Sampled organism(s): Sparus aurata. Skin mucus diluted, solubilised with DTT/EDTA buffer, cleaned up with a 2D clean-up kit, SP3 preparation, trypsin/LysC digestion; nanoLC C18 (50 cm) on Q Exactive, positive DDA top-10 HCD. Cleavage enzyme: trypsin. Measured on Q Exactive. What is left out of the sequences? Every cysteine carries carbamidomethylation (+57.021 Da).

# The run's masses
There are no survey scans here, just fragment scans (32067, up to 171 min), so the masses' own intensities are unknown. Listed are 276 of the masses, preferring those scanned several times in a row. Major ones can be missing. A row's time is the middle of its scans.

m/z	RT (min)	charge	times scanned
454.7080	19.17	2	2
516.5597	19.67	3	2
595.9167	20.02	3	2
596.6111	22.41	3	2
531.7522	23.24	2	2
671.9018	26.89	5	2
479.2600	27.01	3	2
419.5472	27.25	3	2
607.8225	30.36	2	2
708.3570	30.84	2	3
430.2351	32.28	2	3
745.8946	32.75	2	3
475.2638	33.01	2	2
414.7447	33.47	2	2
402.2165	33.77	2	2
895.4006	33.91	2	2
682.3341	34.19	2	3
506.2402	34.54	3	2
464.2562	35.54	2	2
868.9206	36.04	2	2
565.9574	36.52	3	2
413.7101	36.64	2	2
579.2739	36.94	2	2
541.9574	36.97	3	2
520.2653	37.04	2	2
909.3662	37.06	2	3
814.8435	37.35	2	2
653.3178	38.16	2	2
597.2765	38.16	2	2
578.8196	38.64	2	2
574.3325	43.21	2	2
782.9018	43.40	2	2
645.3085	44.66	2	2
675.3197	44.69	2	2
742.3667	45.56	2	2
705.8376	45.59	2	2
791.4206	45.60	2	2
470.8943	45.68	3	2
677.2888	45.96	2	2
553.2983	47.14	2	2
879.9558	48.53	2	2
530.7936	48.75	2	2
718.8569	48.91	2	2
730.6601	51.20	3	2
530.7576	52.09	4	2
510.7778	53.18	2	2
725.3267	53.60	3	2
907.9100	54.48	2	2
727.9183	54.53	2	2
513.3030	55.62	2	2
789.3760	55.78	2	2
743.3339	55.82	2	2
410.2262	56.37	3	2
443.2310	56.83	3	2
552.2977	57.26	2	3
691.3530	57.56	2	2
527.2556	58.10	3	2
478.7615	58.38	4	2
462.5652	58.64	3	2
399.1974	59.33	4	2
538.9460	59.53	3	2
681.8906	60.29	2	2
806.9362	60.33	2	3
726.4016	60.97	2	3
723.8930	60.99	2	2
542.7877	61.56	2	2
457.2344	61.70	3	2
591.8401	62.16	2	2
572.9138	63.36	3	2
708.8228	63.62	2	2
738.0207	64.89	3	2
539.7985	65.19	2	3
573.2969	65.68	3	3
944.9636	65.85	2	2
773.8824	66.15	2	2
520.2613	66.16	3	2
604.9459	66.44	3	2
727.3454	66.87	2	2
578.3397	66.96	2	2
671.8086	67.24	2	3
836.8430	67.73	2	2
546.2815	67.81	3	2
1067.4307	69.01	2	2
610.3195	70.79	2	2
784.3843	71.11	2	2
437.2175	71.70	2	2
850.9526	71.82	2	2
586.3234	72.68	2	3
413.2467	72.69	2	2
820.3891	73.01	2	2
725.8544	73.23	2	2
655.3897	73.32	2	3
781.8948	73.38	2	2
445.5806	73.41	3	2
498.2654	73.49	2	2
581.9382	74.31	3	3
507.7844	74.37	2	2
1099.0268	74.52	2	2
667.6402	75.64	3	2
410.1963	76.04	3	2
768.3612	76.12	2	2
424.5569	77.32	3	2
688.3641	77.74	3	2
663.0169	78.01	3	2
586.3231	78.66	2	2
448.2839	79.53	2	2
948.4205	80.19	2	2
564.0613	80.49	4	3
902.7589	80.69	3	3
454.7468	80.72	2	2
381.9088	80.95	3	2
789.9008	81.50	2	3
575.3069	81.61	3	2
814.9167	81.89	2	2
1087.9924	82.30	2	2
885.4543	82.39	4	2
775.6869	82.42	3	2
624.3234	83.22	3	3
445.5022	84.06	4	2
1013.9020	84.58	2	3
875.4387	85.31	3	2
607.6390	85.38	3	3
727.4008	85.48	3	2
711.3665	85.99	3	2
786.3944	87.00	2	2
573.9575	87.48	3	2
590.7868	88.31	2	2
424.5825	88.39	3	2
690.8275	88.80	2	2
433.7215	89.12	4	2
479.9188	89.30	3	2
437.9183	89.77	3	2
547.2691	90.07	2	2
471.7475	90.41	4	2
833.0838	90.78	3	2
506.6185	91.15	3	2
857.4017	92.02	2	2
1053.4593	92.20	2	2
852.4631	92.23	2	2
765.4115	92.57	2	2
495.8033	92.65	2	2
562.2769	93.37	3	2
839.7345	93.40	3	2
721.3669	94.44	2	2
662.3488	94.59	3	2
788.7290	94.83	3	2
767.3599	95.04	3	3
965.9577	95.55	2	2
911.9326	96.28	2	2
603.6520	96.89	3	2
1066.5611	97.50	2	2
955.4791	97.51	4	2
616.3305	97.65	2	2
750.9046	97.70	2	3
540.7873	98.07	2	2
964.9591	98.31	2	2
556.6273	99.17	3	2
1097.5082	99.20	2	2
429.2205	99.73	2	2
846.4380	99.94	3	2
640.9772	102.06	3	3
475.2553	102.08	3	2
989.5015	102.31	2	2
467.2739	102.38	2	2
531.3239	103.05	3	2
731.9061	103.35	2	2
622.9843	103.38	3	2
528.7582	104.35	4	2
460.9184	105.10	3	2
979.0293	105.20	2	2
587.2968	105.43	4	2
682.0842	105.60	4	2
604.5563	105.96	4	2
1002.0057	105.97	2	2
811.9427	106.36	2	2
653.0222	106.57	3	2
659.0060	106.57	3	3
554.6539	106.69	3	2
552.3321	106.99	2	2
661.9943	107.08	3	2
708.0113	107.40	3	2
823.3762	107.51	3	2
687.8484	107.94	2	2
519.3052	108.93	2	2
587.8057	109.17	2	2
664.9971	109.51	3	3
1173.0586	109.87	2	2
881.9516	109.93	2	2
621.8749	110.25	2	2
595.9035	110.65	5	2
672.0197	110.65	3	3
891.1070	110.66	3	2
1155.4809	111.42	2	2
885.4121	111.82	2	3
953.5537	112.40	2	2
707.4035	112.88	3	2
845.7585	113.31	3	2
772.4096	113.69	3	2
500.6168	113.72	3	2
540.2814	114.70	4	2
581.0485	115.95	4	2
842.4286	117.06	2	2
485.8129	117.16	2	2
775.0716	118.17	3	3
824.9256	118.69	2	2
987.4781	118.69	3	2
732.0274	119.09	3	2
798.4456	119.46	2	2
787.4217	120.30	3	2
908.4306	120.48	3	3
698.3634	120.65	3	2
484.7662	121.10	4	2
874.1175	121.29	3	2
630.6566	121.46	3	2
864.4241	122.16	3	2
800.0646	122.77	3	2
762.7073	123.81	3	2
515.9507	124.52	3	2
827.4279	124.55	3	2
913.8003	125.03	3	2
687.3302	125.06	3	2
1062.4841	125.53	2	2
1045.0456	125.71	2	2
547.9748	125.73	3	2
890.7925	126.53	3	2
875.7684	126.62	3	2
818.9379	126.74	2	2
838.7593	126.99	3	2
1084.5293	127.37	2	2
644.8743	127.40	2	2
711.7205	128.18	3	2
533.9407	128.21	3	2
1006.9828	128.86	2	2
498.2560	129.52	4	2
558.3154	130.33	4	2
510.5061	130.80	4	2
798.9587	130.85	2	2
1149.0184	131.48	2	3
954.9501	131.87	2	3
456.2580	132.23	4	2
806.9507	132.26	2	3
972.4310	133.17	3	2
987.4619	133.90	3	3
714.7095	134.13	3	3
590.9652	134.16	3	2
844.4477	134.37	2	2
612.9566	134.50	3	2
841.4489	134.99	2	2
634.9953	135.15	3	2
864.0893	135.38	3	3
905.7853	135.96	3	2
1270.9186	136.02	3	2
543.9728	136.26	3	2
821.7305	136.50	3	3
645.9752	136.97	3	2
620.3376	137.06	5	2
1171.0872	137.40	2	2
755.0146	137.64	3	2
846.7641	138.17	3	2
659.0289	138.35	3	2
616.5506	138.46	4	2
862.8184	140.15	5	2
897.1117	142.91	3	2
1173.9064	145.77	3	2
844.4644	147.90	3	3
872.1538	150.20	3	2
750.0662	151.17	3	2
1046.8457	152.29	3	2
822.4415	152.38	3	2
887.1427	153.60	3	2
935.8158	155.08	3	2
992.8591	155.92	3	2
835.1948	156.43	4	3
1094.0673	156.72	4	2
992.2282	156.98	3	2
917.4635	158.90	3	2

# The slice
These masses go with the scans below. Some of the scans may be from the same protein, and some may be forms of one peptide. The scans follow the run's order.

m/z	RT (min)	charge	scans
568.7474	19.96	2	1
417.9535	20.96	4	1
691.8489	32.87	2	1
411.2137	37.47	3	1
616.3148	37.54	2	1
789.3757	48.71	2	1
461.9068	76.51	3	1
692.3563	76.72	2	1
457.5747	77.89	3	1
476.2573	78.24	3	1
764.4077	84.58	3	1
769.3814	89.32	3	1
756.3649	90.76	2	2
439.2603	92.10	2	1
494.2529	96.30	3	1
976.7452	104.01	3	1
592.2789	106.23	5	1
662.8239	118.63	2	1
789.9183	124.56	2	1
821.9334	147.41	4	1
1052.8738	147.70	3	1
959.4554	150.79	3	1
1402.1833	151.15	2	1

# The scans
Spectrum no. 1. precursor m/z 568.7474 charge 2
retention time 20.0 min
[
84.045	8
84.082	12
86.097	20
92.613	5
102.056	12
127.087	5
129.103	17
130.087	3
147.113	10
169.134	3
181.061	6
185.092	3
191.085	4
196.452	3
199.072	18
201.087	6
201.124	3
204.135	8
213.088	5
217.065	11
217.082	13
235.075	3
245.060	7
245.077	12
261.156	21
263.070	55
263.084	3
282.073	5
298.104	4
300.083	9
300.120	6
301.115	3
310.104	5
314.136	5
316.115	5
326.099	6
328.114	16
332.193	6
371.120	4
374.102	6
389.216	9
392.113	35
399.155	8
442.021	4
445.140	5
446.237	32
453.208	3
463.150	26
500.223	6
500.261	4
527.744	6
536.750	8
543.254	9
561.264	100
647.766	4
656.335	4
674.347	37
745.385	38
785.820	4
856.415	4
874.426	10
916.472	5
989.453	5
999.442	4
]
Match: M(+15.99)SPVESGGDGGK
Confidence in the match: high, 90%
Peaks accounted for:
imm(E-H2O) 84.045
imm(K-NH3) 84.082
imm(E) 102.056
y1-H2O 129.103
y1-NH3 130.087
y1 147.113
y2 204.135
b2-H2O 217.065
b2 235.075
y3 261.156
parent-CH4SO++ 536.750
y11 989.453

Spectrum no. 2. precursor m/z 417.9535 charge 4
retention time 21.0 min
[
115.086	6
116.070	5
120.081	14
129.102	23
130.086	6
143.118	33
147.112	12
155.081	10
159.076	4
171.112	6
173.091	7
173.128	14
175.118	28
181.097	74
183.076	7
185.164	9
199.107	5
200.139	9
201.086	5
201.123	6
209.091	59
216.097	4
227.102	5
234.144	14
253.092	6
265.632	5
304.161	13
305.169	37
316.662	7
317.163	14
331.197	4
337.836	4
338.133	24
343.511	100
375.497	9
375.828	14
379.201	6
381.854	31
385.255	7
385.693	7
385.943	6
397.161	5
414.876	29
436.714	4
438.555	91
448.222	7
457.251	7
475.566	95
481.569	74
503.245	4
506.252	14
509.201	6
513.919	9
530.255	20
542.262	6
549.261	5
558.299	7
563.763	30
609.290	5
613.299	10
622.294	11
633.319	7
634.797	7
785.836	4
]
Match: EPEAVDDRARPEER
Confidence in the match: very high, 99%
Peaks accounted for:
internal AV-CO 143.118
internal AV 171.112
internal EA-CO 173.091
y1 175.118
internal EA-H2O 183.076
a2 199.107
internal EA 201.086
b2-H2O 209.091
b2 227.102
y4++ 265.632
y2 304.161
y7+++ 305.169
b3-H2O 338.133
y8+++ 343.511
y6++ 379.201
y9+++ 381.854
y13++++ 385.693
y13++++ M+1 385.943
y10+++ 414.876
y11+++ 438.555
y7++ 457.251
y12+++ 481.569
y8-NH3++ 506.252
y13+++ 513.919
y4 530.255
y9-NH3++ 563.763
y10-NH3++ 613.299

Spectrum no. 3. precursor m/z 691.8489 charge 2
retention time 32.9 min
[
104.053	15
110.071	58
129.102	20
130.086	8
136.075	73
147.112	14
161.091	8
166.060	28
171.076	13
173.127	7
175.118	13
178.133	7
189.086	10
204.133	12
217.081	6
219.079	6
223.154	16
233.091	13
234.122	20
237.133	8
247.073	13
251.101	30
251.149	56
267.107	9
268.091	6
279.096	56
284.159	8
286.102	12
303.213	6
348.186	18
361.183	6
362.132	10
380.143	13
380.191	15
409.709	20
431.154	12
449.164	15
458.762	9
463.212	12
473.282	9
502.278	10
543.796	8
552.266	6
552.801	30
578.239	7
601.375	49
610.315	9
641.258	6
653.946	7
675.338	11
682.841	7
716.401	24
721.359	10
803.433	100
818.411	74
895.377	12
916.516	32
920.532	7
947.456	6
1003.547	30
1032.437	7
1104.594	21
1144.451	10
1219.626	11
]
Match: YDTSLSDGQLRK
Confidence in the match: very high, 99%
Peaks accounted for:
y1-H2O 129.102
y1-NH3 130.086
imm(Y) 136.075
y1 147.112
internal TS-CO 161.091
internal TS-H2O 171.076
internal TS 189.086
internal DT 217.081
a2 251.101
b2 279.096
y2 303.213
b3-H2O 362.132
b3 380.143
b4-H2O 449.164
y8++ 458.762
y9++ 502.278
y10-H2O++ 543.796
y10++ 552.801
y5 601.375
y11++ 610.315
parent-H2O++ 682.841
y6 716.401
y7 803.433
y8 916.516
y9 1003.547
y10 1104.594
y11 1219.626
Probable co-eluting peptide: LHETAAM(+15.99)AAQHSMVDDGSGK (3+), giving y2 204.133, b2 251.149, y4 348.186, b3 380.191, y5 463.212, y6 578.239, y9 895.377, y10 1032.437

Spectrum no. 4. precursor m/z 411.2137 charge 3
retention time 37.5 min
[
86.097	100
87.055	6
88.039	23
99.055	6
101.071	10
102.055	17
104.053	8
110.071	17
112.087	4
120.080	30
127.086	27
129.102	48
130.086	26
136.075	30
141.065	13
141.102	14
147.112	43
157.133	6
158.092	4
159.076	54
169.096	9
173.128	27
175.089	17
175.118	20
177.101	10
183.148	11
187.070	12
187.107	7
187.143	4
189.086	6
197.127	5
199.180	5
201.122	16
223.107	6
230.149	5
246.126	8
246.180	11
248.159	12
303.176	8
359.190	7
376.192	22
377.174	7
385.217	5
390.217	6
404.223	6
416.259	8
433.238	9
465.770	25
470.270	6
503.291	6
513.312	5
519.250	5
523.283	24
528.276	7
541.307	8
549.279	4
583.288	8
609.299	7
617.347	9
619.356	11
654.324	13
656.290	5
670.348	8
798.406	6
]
Match: DADLRDLGQTK
Confidence in the match: very high, 99%
Peaks accounted for:
imm(L/I) 86.097
a1 88.039
imm(Q) 101.071
imm(R-NH3) 112.087
y1-H2O 129.102
y1-NH3 130.086
y1 147.112
a2 159.076
b2 187.070
y2-H2O 230.149
y2 248.159
y3-NH3 359.190
internal DLR 385.217
y4 433.238
y8++ 465.770
y9++ 523.283

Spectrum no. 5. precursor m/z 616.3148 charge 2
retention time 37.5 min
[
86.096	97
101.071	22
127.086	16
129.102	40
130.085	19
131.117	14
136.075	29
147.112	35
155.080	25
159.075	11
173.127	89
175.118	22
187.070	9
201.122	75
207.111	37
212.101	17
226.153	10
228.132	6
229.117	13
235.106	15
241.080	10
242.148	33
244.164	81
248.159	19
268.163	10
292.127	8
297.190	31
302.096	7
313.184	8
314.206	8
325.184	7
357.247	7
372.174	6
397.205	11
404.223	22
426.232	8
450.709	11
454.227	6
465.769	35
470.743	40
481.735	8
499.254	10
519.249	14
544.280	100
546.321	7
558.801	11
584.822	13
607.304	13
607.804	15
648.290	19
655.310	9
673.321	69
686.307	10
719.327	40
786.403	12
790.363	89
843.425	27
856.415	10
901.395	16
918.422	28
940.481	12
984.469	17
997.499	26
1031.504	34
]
The same neutral mass as scan 4, at another charge and at about the same time. Recurring here: that scan's b2, y1, y2 and y8++.
Match: DADLRDLGQTK
Confidence in the match: very high, 99%
Peaks accounted for:
imm(L/I) 86.096
imm(Q) 101.071
y1-H2O 129.102
y1-NH3 130.085
y1 147.112
a2 159.075
b2 187.070
y2 248.159
b3 302.096
y8++ 465.769
y5 546.321
y10++ 558.801
parent-H2O++ 607.304
parent-NH3++ 607.804
b6 686.307
b8 856.415
b9 984.469

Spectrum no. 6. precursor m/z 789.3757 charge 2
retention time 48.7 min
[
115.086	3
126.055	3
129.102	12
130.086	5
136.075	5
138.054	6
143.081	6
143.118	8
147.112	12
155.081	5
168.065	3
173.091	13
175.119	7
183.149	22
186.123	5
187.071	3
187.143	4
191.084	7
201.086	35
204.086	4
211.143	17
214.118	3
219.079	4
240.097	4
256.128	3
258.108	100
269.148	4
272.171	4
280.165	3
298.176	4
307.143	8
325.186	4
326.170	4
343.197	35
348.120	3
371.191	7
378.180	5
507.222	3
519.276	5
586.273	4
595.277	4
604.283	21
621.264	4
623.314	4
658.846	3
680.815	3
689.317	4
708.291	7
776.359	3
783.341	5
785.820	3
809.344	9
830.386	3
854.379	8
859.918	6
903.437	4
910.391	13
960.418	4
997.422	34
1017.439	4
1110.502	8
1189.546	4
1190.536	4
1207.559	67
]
Match: AEGLPLSTTSNEACK
Confidence in the match: very high, 99%
Peaks accounted for:
y1-H2O 129.102
y1-NH3 130.086
y1 147.112
a2 173.091
internal LP-CO 183.149
internal EG 187.071
b2 201.086
internal LP 211.143
b3-H2O 240.097
b3 258.108
internal PLS-H2O 280.165
internal PLS 298.176
y2 307.143
a4 343.197
b4 371.191
y3 378.180
y4 507.222
y11-H2O++ 595.277
y11++ 604.283
y5 621.264
y6 708.291
y7 809.344
y8 910.391
y9 997.422
y10 1110.502
y11-H2O 1189.546
y11-NH3 1190.536
y11 1207.559

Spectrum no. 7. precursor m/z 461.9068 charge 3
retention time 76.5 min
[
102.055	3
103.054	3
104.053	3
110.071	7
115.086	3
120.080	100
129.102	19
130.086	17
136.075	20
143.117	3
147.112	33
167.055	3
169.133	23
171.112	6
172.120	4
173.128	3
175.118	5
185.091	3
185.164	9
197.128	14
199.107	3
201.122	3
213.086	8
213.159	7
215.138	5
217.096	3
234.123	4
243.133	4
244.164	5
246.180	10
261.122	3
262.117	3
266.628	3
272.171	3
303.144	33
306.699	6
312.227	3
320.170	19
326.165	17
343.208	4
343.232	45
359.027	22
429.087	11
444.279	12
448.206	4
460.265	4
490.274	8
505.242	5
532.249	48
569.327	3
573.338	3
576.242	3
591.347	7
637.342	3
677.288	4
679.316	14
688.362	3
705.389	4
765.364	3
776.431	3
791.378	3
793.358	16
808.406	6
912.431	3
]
Match: YRPDFNFTPVK
Confidence in the match: very high, 99%
Peaks accounted for:
imm(F) 120.080
y1-H2O 129.102
y1-NH3 130.086
imm(Y) 136.075
y1 147.112
internal PV-CO 169.133
internal TP-CO 171.112
y3++ 172.120
internal PD-CO 185.091
internal PV 197.128
internal TP 199.107
internal PD 213.086
internal FN-CO 234.123
y2 246.180
internal FN 262.117
b4++ 266.628
b2-NH3 303.144
b2 320.170
y3 343.232
y4 444.279
b4 532.249
y5-H2O 573.338
y5 591.347
b5 679.316
y6-NH3 688.362
y6 705.389
a6 765.364
b6 793.358

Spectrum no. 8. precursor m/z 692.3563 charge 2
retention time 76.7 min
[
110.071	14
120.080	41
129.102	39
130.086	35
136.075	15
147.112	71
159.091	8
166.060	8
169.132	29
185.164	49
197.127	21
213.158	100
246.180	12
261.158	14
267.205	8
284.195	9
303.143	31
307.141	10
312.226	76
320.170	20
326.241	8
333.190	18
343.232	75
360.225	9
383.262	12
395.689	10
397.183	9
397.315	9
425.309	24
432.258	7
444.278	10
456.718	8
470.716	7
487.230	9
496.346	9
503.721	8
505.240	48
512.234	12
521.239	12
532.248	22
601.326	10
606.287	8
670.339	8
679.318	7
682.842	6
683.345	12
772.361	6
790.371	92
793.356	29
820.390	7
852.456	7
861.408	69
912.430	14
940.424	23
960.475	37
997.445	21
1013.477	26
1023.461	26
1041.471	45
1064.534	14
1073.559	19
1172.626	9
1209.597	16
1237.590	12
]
The same neutral mass as scan 7, at another charge and at about the same time. The peaks in common include scan 7's b2, b4, b5, b6, y1, y2, y3 and y4.
Match: YRPDFNFTPVK
Confidence in the match: very high, 99%
Peaks accounted for:
imm(F) 120.080
y1-H2O 129.102
y1-NH3 130.086
imm(Y) 136.075
y1 147.112
y2 246.180
b2-NH3 303.143
b2 320.170
y3 343.232
b6++ 397.183
y4 444.278
b7++ 470.716
b8-H2O++ 512.234
b8++ 521.239
b4 532.248
b5 679.318
parent-H2O++ 683.345
b6 793.356
y7 852.456
a7 912.430
b7 940.424
a8 1013.477
b8-H2O 1023.461
b8 1041.471
y9 1064.534
a10 1209.597
b10 1237.590
Probable co-eluting peptide: LVVLVAPSTPTCK (2+), giving b2 213.158, y2 307.141, b3 312.226, b4 425.309, y4 505.240, y5 606.287, y7 790.371, y8 861.408, y9 960.475, y10 1073.559, y11 1172.626

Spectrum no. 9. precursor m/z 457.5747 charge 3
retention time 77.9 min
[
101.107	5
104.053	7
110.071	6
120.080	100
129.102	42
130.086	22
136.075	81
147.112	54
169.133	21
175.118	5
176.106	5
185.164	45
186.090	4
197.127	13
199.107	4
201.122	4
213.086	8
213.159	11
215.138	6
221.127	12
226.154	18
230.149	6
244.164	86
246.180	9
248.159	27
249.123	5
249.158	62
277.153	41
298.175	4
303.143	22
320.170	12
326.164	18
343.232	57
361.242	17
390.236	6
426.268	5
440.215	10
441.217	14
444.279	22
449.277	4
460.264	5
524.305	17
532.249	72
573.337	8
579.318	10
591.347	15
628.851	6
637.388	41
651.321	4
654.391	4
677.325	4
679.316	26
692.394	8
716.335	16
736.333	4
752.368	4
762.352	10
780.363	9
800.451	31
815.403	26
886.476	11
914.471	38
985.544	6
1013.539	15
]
Match: YRPDFTFTPVK
Confidence in the match: very high, 99%
Peaks accounted for:
imm(K) 101.107
imm(F) 120.080
y1-H2O 129.102
y1-NH3 130.086
imm(Y) 136.075
y1 147.112
internal PV-CO 169.133
internal PV 197.127
internal TP 199.107
internal PD 213.086
internal FT-CO 221.127
y2 246.180
internal FT 249.123
internal TPV 298.175
b2-NH3 303.143
b2 320.170
y3 343.232
y4-H2O 426.268
y4 444.279
b4 532.249
y5-H2O 573.337
y5 591.347
a5 651.321
b5 679.316
y6 692.394
a6 752.368
b6-H2O 762.352
b6 780.363

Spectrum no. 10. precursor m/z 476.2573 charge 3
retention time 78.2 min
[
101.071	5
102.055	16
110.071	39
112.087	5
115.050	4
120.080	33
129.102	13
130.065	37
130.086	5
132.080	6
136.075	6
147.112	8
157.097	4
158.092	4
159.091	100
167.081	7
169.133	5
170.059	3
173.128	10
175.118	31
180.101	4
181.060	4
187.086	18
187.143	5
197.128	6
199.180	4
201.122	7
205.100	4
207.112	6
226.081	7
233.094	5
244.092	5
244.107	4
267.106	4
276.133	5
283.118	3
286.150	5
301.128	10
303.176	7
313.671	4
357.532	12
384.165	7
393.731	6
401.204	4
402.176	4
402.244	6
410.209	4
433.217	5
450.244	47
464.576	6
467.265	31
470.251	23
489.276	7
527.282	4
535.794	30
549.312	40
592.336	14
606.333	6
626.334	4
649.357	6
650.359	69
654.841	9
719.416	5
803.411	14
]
Match: ENLHFLRDNLR
Confidence in the match: very high, 99%
Peaks accounted for:
a1 102.055
imm(H) 110.071
imm(R-NH3) 112.087
imm(F) 120.080
y1-NH3 158.092
y1 175.118
b2-H2O 226.081
b2 244.092
y8+++ 357.532
y6++ 393.731
y3 402.244
y7++ 467.265
parent-H2O+++ 470.251
y8-NH3++ 527.282
y8++ 535.794
y9++ 592.336
y10++ 649.357
Probable co-eluting peptide: GGWTVFQR (2+), giving b2 115.050, b3 301.128, y2 303.176, b4 402.176, y3 450.244, y4 549.312, y5 650.359

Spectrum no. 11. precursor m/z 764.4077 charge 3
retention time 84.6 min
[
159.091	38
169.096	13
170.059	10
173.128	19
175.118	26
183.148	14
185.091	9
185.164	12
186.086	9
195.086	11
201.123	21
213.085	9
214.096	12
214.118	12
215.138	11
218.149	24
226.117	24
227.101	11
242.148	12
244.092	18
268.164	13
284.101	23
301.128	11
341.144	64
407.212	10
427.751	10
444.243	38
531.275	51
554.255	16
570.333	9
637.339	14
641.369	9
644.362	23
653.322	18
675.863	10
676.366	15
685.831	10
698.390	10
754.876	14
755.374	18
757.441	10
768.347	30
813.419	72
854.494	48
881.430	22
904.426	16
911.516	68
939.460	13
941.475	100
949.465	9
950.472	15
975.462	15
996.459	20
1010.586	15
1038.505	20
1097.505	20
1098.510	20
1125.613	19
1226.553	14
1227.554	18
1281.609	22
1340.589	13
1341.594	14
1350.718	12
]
Match: SLRVNAGDQPGADVGPLISPEAK
Confidence in the match: very high, 99%
Peaks accounted for:
a2 173.128
internal SP 185.091
internal NA 186.086
b2 201.123
internal VN 214.118
y2 218.149
internal QP 226.117
internal PE 227.101
internal DQ 244.092
internal GPL 268.164
internal DQP 341.144
b8++ 407.212
y8++ 427.751
y4 444.243
y5 531.275
b5 570.333
b6 641.369
y6 644.362
y14++ 675.863
y14++ M+1 676.366
b7 698.390
y7 757.441
b8 813.419
y8 854.494
y9 911.516
b9 941.475
y10 1010.586
y11 1125.613
b13 1281.609
y14 1350.718
Probable co-eluting peptide: WNETDLDVSYER (2+), giving y1 175.118, b2 301.128, y4 554.255, y5 653.322, y6 768.347, y7 881.430, y8 996.459, y9 1097.505, y10 1226.553, y11 1340.589

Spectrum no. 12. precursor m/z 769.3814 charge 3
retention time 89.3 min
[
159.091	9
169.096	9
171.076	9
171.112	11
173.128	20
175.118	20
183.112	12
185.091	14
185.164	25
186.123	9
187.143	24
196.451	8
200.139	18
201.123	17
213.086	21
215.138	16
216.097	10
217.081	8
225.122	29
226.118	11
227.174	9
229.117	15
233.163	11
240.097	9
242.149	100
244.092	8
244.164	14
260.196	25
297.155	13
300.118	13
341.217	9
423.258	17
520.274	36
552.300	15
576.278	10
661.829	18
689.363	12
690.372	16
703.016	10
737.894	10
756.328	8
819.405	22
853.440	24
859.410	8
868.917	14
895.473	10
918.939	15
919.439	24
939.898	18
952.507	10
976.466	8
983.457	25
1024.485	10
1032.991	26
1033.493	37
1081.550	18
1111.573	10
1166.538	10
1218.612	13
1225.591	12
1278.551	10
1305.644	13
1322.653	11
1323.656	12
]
Match: IQVETSNTQSHWETIEYIK
Confidence in the match: very high, 99%
Peaks accounted for:
imm(W) 159.091
b2-NH3 225.122
b2 242.149
y2 260.196
b3 341.217
y3 423.258
y4 552.300
y14-H2O++ 859.410
b15-H2O++ 868.917
y7 895.473
y15++ 918.939
y15++ M+1 919.439
y16++ 983.457
y17-NH3++ 1024.485
y17++ 1032.991
y17++ M+1 1033.493
y8 1081.550
y9 1218.612
y10 1305.644

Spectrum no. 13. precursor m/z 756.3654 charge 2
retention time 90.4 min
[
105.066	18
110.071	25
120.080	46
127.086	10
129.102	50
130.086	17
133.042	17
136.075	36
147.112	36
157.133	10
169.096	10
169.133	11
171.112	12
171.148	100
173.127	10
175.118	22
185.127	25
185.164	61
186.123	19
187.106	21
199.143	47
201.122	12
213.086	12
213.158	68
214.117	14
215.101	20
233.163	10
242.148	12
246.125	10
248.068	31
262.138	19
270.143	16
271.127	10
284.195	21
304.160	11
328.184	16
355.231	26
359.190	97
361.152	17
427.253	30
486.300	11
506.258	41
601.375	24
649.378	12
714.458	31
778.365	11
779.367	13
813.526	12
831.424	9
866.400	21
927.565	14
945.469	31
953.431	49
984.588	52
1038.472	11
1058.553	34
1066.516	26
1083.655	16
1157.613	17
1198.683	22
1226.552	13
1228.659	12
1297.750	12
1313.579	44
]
Match: VVSCLSSCIFPDK
Confidence in the match: very high, 99%
Peaks accounted for:
imm(F) 120.080
y1-H2O 129.102
y1-NH3 130.086
imm(C(cam)) 133.042
y1 147.112
a2 171.148
b2 199.143
y2 262.138
y3 359.190
internal SCL 361.152
y4 506.258
y6 779.367
y7 866.400
y8 953.431
y9 1066.516
y10 1226.552
y11 1313.579

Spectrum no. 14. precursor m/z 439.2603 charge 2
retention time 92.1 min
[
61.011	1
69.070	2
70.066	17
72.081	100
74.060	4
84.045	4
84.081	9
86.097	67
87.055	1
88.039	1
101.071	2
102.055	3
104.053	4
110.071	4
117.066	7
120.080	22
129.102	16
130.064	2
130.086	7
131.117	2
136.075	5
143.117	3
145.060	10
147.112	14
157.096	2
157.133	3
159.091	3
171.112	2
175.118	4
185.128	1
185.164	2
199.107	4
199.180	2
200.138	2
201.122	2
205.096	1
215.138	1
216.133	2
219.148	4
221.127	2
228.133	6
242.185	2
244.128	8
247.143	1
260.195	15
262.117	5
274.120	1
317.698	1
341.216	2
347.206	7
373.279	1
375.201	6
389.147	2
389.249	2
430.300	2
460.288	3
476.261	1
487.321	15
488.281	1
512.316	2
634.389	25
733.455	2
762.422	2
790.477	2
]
Match: SGVFGGILK
Confidence in the match: very high, 99%
Peaks accounted for:
imm(V) 72.081
imm(K-NH3) 84.081
imm(L/I) 86.097
a2 117.066
imm(F) 120.080
y1-H2O 129.102
y1-NH3 130.086
internal GI-CO 143.117
b2 145.060
y1 147.112
internal GV 157.096
internal GI 171.112
internal FG 205.096
a3 216.133
internal VF-CO 219.148
internal GGI 228.133
y2-H2O 242.185
b3 244.128
internal VF 247.143
y2 260.195
internal FGG 262.117
y6++ 317.698
internal GGIL 341.216
y3 373.279
internal FGGI 375.201
y4 430.300
y5 487.321
y6 634.389
y7 733.455
y8 790.477

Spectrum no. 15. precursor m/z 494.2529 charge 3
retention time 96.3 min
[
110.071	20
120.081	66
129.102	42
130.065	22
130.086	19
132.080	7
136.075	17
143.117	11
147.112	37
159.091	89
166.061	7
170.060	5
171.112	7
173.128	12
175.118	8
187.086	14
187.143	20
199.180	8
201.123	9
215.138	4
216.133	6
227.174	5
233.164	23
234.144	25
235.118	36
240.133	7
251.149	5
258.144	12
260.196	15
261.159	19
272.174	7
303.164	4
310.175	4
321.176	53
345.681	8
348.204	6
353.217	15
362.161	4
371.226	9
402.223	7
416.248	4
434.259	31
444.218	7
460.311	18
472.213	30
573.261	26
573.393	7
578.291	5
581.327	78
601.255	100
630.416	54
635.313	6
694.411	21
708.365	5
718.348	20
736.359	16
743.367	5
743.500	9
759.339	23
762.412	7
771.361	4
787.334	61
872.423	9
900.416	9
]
Match: REGEEWIFLSSK
Confidence in the match: very high, 99%
Peaks accounted for:
imm(F) 120.081
y1-H2O 129.102
y1-NH3 130.086
y1 147.112
imm(W) 159.091
internal LS-CO 173.128
internal LS 201.123
y2-H2O 216.133
internal IF-CO 233.164
y2 234.144
internal IF 261.159
y3-H2O 303.164
y3 321.176
y4-H2O 416.248
y4 434.259
a4 444.218
b4 472.213
a5 573.261
y5 581.327
b5 601.255
y6 694.411
a6 759.339
b6 787.334
a7 872.423
b7 900.416

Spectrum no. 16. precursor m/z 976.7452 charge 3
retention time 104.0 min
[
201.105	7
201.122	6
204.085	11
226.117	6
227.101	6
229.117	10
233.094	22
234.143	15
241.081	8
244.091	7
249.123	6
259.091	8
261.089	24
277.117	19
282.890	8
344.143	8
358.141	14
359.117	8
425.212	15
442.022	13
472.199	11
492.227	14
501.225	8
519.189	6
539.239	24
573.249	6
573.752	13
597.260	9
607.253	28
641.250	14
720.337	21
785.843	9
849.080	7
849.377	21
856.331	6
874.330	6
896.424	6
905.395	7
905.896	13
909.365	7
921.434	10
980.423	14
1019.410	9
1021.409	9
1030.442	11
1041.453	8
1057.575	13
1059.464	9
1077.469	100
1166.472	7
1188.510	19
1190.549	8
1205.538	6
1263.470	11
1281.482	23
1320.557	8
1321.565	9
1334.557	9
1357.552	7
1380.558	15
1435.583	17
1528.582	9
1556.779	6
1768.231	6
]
Match: EMFEEDKQEDVLDDQPMEIDEESK
Confidence in the match: very high, 99%
Peaks accounted for:
internal LD-CO 201.122
internal QP 226.117
internal LD 229.117
a2 233.094
y2 234.143
internal EE-H2O 241.081
internal DQ 244.091
internal FE-CO 249.123
internal EE 259.091
b2 261.089
internal FE 277.117
internal EDV 344.143
internal PME 358.141
internal DDQ 359.117
internal QEDV 472.199
y4 492.227
internal EDKQ 501.225
b4-H2O 519.189
y9++ 539.239
y5 607.253
b10++ 641.250
y6 720.337
y7 849.377
b7 909.365
y8 980.423
b8-H2O 1019.410
y9-H2O 1059.464
y9 1077.469
b9 1166.472
y10-NH3 1188.510
y10 1205.538
b10-H2O 1263.470
b10 1281.482
y11 1320.557
y11 M+1 1321.565
y22++ 1334.557
b11 1380.558
y12 1435.583

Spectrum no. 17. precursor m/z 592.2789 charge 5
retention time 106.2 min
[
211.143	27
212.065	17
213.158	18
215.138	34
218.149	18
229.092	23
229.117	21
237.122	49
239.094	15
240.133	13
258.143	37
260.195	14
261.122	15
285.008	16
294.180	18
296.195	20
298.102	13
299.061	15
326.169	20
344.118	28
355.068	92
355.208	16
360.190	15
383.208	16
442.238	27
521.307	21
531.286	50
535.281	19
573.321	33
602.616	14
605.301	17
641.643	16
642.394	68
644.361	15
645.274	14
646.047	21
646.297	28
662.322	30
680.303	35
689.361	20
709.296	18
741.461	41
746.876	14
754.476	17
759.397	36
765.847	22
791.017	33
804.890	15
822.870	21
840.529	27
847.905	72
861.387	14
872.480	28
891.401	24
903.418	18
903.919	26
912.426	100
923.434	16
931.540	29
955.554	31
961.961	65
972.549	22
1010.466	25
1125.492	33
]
Match: ITYPIDETMIHNGLPHDSNFGYSHAK
Confidence in the match: high, 90%
Peaks accounted for:
b2 215.138
y2 218.149
y3 355.208
b3-H2O 360.190
y4 442.238
y5 605.301
y6 662.322
y12++ 680.303
y8 923.434
y9 1010.466
y10 1125.492

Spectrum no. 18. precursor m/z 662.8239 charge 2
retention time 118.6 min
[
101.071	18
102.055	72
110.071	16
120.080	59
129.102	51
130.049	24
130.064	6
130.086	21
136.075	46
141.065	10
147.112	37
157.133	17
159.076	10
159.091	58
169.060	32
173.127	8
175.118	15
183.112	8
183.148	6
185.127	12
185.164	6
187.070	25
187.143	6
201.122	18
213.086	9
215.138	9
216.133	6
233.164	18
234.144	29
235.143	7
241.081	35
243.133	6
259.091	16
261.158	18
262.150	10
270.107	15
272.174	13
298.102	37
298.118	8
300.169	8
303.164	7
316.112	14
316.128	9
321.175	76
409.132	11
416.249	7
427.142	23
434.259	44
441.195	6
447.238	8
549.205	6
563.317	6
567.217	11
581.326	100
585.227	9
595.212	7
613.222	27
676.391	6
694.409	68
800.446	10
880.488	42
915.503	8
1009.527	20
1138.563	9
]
Relative to scan 15, this peptide measures about 156.10 Da lighter. The peaks in common include scan 15's y1, y2, y3, y4, y5 and y6. Shifted by that mass: scan 15's b4 to 316.112 (b3 here).
Match: EGEEWIFLSSK
Confidence in the match: very high, 99%
Peaks accounted for:
a1 102.055
imm(F) 120.080
y1-H2O 129.102
y1-NH3 130.086
y1 147.112
a2 159.076
imm(W) 159.091
b2-H2O 169.060
internal LS-CO 173.127
internal LS-H2O 183.112
b2 187.070
internal LS 201.122
y2-H2O 216.133
internal IF-CO 233.164
y2 234.144
internal EE-H2O 241.081
internal EE 259.091
internal IF 261.158
internal WI-CO 272.174
b3-H2O 298.102
internal EW-H2O 298.118
internal WI 300.169
y3-H2O 303.164
b3 316.112
internal EW 316.128
y3 321.175
y4-H2O 416.249
b4-H2O 427.142
y4 434.259
internal WIF 447.238
y5-H2O 563.317
y5 581.326
b5-H2O 613.222
y6 694.409
y7 880.488
y8 1009.527
y9 1138.563

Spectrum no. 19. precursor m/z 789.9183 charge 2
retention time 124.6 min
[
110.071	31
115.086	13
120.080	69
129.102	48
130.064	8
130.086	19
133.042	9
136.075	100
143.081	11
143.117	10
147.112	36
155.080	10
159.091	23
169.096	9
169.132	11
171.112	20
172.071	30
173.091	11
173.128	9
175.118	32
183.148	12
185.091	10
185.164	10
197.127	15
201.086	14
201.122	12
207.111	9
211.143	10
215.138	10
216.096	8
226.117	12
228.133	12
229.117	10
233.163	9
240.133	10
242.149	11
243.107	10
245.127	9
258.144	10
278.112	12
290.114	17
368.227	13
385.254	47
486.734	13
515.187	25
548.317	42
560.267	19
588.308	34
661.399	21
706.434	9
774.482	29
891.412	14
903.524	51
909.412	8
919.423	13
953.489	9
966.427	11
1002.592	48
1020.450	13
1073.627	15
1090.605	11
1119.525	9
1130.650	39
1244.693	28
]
Match: GNYNGAVELLYPLR
Confidence in the match: very high, 99%
Peaks accounted for:
imm(Y) 136.075
b2 172.071
y1 175.118
internal GAV 228.133
internal NGA 243.107
y3-NH3 368.227
y3 385.254
y4 548.317
y5 661.399
y6 774.482
y7 903.524
y8 1002.592
y9 1073.627
y10 1130.650
y11 1244.693

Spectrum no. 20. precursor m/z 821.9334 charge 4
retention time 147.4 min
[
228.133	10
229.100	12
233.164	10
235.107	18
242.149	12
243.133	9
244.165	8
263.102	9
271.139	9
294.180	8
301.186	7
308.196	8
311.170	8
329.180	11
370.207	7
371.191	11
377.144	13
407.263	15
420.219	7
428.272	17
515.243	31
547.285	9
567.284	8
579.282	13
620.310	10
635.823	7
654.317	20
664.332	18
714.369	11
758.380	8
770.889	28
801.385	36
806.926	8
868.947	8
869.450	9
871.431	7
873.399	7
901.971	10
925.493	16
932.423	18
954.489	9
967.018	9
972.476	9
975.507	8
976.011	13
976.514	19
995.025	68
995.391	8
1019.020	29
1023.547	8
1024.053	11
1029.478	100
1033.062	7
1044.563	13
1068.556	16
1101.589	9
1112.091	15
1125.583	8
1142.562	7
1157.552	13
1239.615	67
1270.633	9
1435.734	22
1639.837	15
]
Match: KYTHEVDVGQIGVNVPIPVPLPMFSFTGSR
Confidence in the match: very high, 99%
Peaks accounted for:
internal PM 229.100
internal FS 235.107
internal QI 242.149
internal GVN 271.139
internal PVP 294.180
internal PIP 308.196
internal NVP 311.170
internal GVNV 370.207
internal VDVG 371.191
internal VPIP 407.263
y4 420.219
y9++ 515.243
b15+++ 547.285
y5 567.284
b10++ 579.282
y11++ 620.310
b11++ 635.823
y6 654.317
b12++ 664.332
b6 758.380
b14++ 770.889
y7 801.385
b16++ 868.947
b16++ M+1 869.450
b7 873.399
b17++ 925.493
y8 932.423
b8 972.476
b19++ 1023.547
b19++ M+1 1024.053
y9 1029.478
y10 1142.562
b10 1157.552
y11 1239.615
b11 1270.633
y13 1435.734
b15 1639.837

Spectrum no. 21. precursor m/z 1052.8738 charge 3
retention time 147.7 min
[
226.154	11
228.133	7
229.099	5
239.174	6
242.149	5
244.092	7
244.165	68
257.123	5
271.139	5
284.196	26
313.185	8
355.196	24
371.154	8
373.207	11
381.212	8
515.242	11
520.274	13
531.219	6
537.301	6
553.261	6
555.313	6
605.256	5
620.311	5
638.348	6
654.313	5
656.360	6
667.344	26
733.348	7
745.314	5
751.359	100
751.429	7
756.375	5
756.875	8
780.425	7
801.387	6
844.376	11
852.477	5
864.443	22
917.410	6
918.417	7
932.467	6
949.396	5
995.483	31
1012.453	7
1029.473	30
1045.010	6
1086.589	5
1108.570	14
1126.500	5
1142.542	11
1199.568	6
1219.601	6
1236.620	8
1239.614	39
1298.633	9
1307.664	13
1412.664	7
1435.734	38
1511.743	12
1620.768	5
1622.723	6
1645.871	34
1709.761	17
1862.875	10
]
Compared with scan 20, this peptide measures about 128.10 Da lighter. The peaks in common include scan 20's y6, y7, y11, y11++ and y13. Shifted by that mass: that scan's b8 to 844.376 (b7 here), b11 to 1142.542 (b10 here), b15 to 1511.743 (b14 here).
Match: YTHEVDVGQIGVNVPIPVPLPMFSFTGSR
Confidence in the match: high, 90%
Peaks accounted for:
internal GVN 271.139
internal VNV 313.185
b4 531.219
y11++ 620.311
y6 654.313
b6 745.314
b14++ 756.375
b14++ M+1 756.875
y7 801.387
b7 844.376
b10 1142.542
b11 1199.568
y11 1239.614
b12 1298.633
b13 1412.664
y13 1435.734
b14 1511.743
y15 1645.871

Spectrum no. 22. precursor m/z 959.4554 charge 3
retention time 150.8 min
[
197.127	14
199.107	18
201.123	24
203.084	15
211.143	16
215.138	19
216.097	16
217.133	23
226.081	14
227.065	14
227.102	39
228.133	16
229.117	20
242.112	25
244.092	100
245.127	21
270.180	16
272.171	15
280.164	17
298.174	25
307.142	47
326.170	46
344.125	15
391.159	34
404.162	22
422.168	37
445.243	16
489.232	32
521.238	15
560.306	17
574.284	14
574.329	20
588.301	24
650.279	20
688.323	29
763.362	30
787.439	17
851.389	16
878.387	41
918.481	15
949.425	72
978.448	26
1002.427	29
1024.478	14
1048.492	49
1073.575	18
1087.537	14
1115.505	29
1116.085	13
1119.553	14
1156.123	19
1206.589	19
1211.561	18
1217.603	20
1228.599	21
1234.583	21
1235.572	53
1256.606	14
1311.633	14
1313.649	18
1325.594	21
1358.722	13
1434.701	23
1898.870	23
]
Match: DQFPEVYVPTVFENYVADIEVDCK
Confidence in the match: high, 90%
Peaks accounted for:
a2 216.097
b2-H2O 226.081
b2-NH3 227.065
b2 244.092
internal VPT-H2O 280.164
internal VPT 298.174
y2 307.142
internal PEV 326.170
b3 391.159
y3-H2O 404.162
y3 422.168
internal PTVF 445.243
internal PEVY 489.232
y4 521.238
internal PTVFE 574.284
internal PEVYV 588.301
y5 650.279
internal PTVFEN 688.323
y6 763.362
y7 878.387
y8 949.425
b8 978.448
y9 1048.492
y10 1211.561
y21-H2O++ 1234.583
y11 1325.594
y16 1898.870

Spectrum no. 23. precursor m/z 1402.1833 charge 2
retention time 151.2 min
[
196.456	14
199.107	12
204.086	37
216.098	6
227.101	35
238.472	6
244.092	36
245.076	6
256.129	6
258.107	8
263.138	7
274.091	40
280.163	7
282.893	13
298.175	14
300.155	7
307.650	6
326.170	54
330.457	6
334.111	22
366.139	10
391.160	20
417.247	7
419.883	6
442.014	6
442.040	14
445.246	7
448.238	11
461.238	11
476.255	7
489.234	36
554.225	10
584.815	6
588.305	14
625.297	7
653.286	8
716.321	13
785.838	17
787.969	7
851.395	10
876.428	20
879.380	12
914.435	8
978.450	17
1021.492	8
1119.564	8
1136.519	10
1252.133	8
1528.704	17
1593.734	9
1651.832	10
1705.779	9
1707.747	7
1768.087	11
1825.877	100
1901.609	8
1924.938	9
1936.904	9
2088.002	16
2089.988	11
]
Match: DQFPEVYVPTVFENYVADIEVDSK
Confidence in the match: high, 90%
Peaks accounted for:
a2 216.098
b2 244.092
internal VPT-H2O 280.163
internal VPT 298.175
internal ADI 300.155
internal PEV 326.170
b3 391.160
internal PTVF 445.246
y4 448.238
internal YVPT 461.238
internal PEVY 489.234
internal FENY 554.225
b6 716.321
y8 876.428
b7 879.380
b8 978.450
y13 1528.704
y16 1825.877
y17 1924.938
y18 2088.002

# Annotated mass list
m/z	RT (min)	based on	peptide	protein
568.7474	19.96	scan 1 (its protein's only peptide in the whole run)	M(+15.99)SPVESGGDGGK	BBS1 (rests on one peptide)
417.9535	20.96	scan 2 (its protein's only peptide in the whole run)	EPEAVDDRARPEER	NCOA5 (rests on one peptide)
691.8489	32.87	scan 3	YDTSLSDGQLRK	GFUS
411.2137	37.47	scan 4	DADLRDLGQTK	a variant or close relative of GFUS
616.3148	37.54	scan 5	DADLRDLGQTK	a variant or close relative of GFUS
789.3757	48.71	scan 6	AEGLPLSTTSNEACK	TTC38
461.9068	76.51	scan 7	YRPDFNFTPVK	GFUS
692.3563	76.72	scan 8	YRPDFNFTPVK	GFUS
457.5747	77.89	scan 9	YRPDFTFTPVK	a variant or close relative of GFUS
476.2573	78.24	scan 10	ENLHFLRDNLR	GFUS
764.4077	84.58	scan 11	SLRVNAGDQPGADVGPLISPEAK	ALDH6A1
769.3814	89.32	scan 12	IQVETSNTQSHWETIEYIK	NACHT domain-containing protein (A0A671VLE3)
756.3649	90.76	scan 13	VVSCLSSCIFPDK	GFUS
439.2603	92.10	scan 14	SGVFGGILK	apol1
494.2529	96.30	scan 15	REGEEWIFLSSK	GFUS
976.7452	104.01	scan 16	EMFEEDKQEDVLDDQPMEIDEESK	NACHT domain-containing protein (A0A671VLE3)
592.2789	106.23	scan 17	ITYPIDETMIHNGLPHDSNFGYSHAK	a variant or close relative of GFUS
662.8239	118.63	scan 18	EGEEWIFLSSK	GFUS
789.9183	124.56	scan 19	GNYNGAVELLYPLR	TTC38
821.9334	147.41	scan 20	KYTHEVDVGQIGVNVPIPVPLPMFSFTGSR	ALDH6A1
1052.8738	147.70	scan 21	YTHEVDVGQIGVNVPIPVPLPMFSFTGSR	ALDH6A1
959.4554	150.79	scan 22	DQFPEVYVPTVFENYVADIEVDCK	a variant or close relative of Ras homolog gene family, member Ab (A0A671YL65)
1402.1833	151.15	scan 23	DQFPEVYVPTVFENYVADIEVDSK	Ras homolog gene family, member Ab (A0A671YL65)

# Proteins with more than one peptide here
- Scans 3, 4, 5, 7, 8, 9, 10, 13, 15, 17 and 18: 9 peptides of GDP-L-fucose synthase (GFUS, A0A671UWY8) or of its close relatives.
- Scans 6 and 19: 2 peptides of Tetratricopeptide repeat protein 38 (TTC38, A0A671YTU2). These scans cover residues 14-28 and 391-404 of its 469 residues.
- Scans 11, 20 and 21: 3 peptides of Methylmalonate-semialdehyde/malonate-semialdehyde dehydrogenase [acylating], mitochondrial (ALDH6A1, A0A671YPH3). These scans cover residues 332-354 and 449-478 of its 525 residues.
- Scans 12 and 16: 2 peptides of NACHT domain-containing protein (A0A671VLE3). These scans cover residues 126-149 and 658-676 of its 994 residues.
- Scans 22 and 23: 2 peptides of Ras homolog gene family, member Ab (LOC115583035, A0A671YL65) or of its close relatives.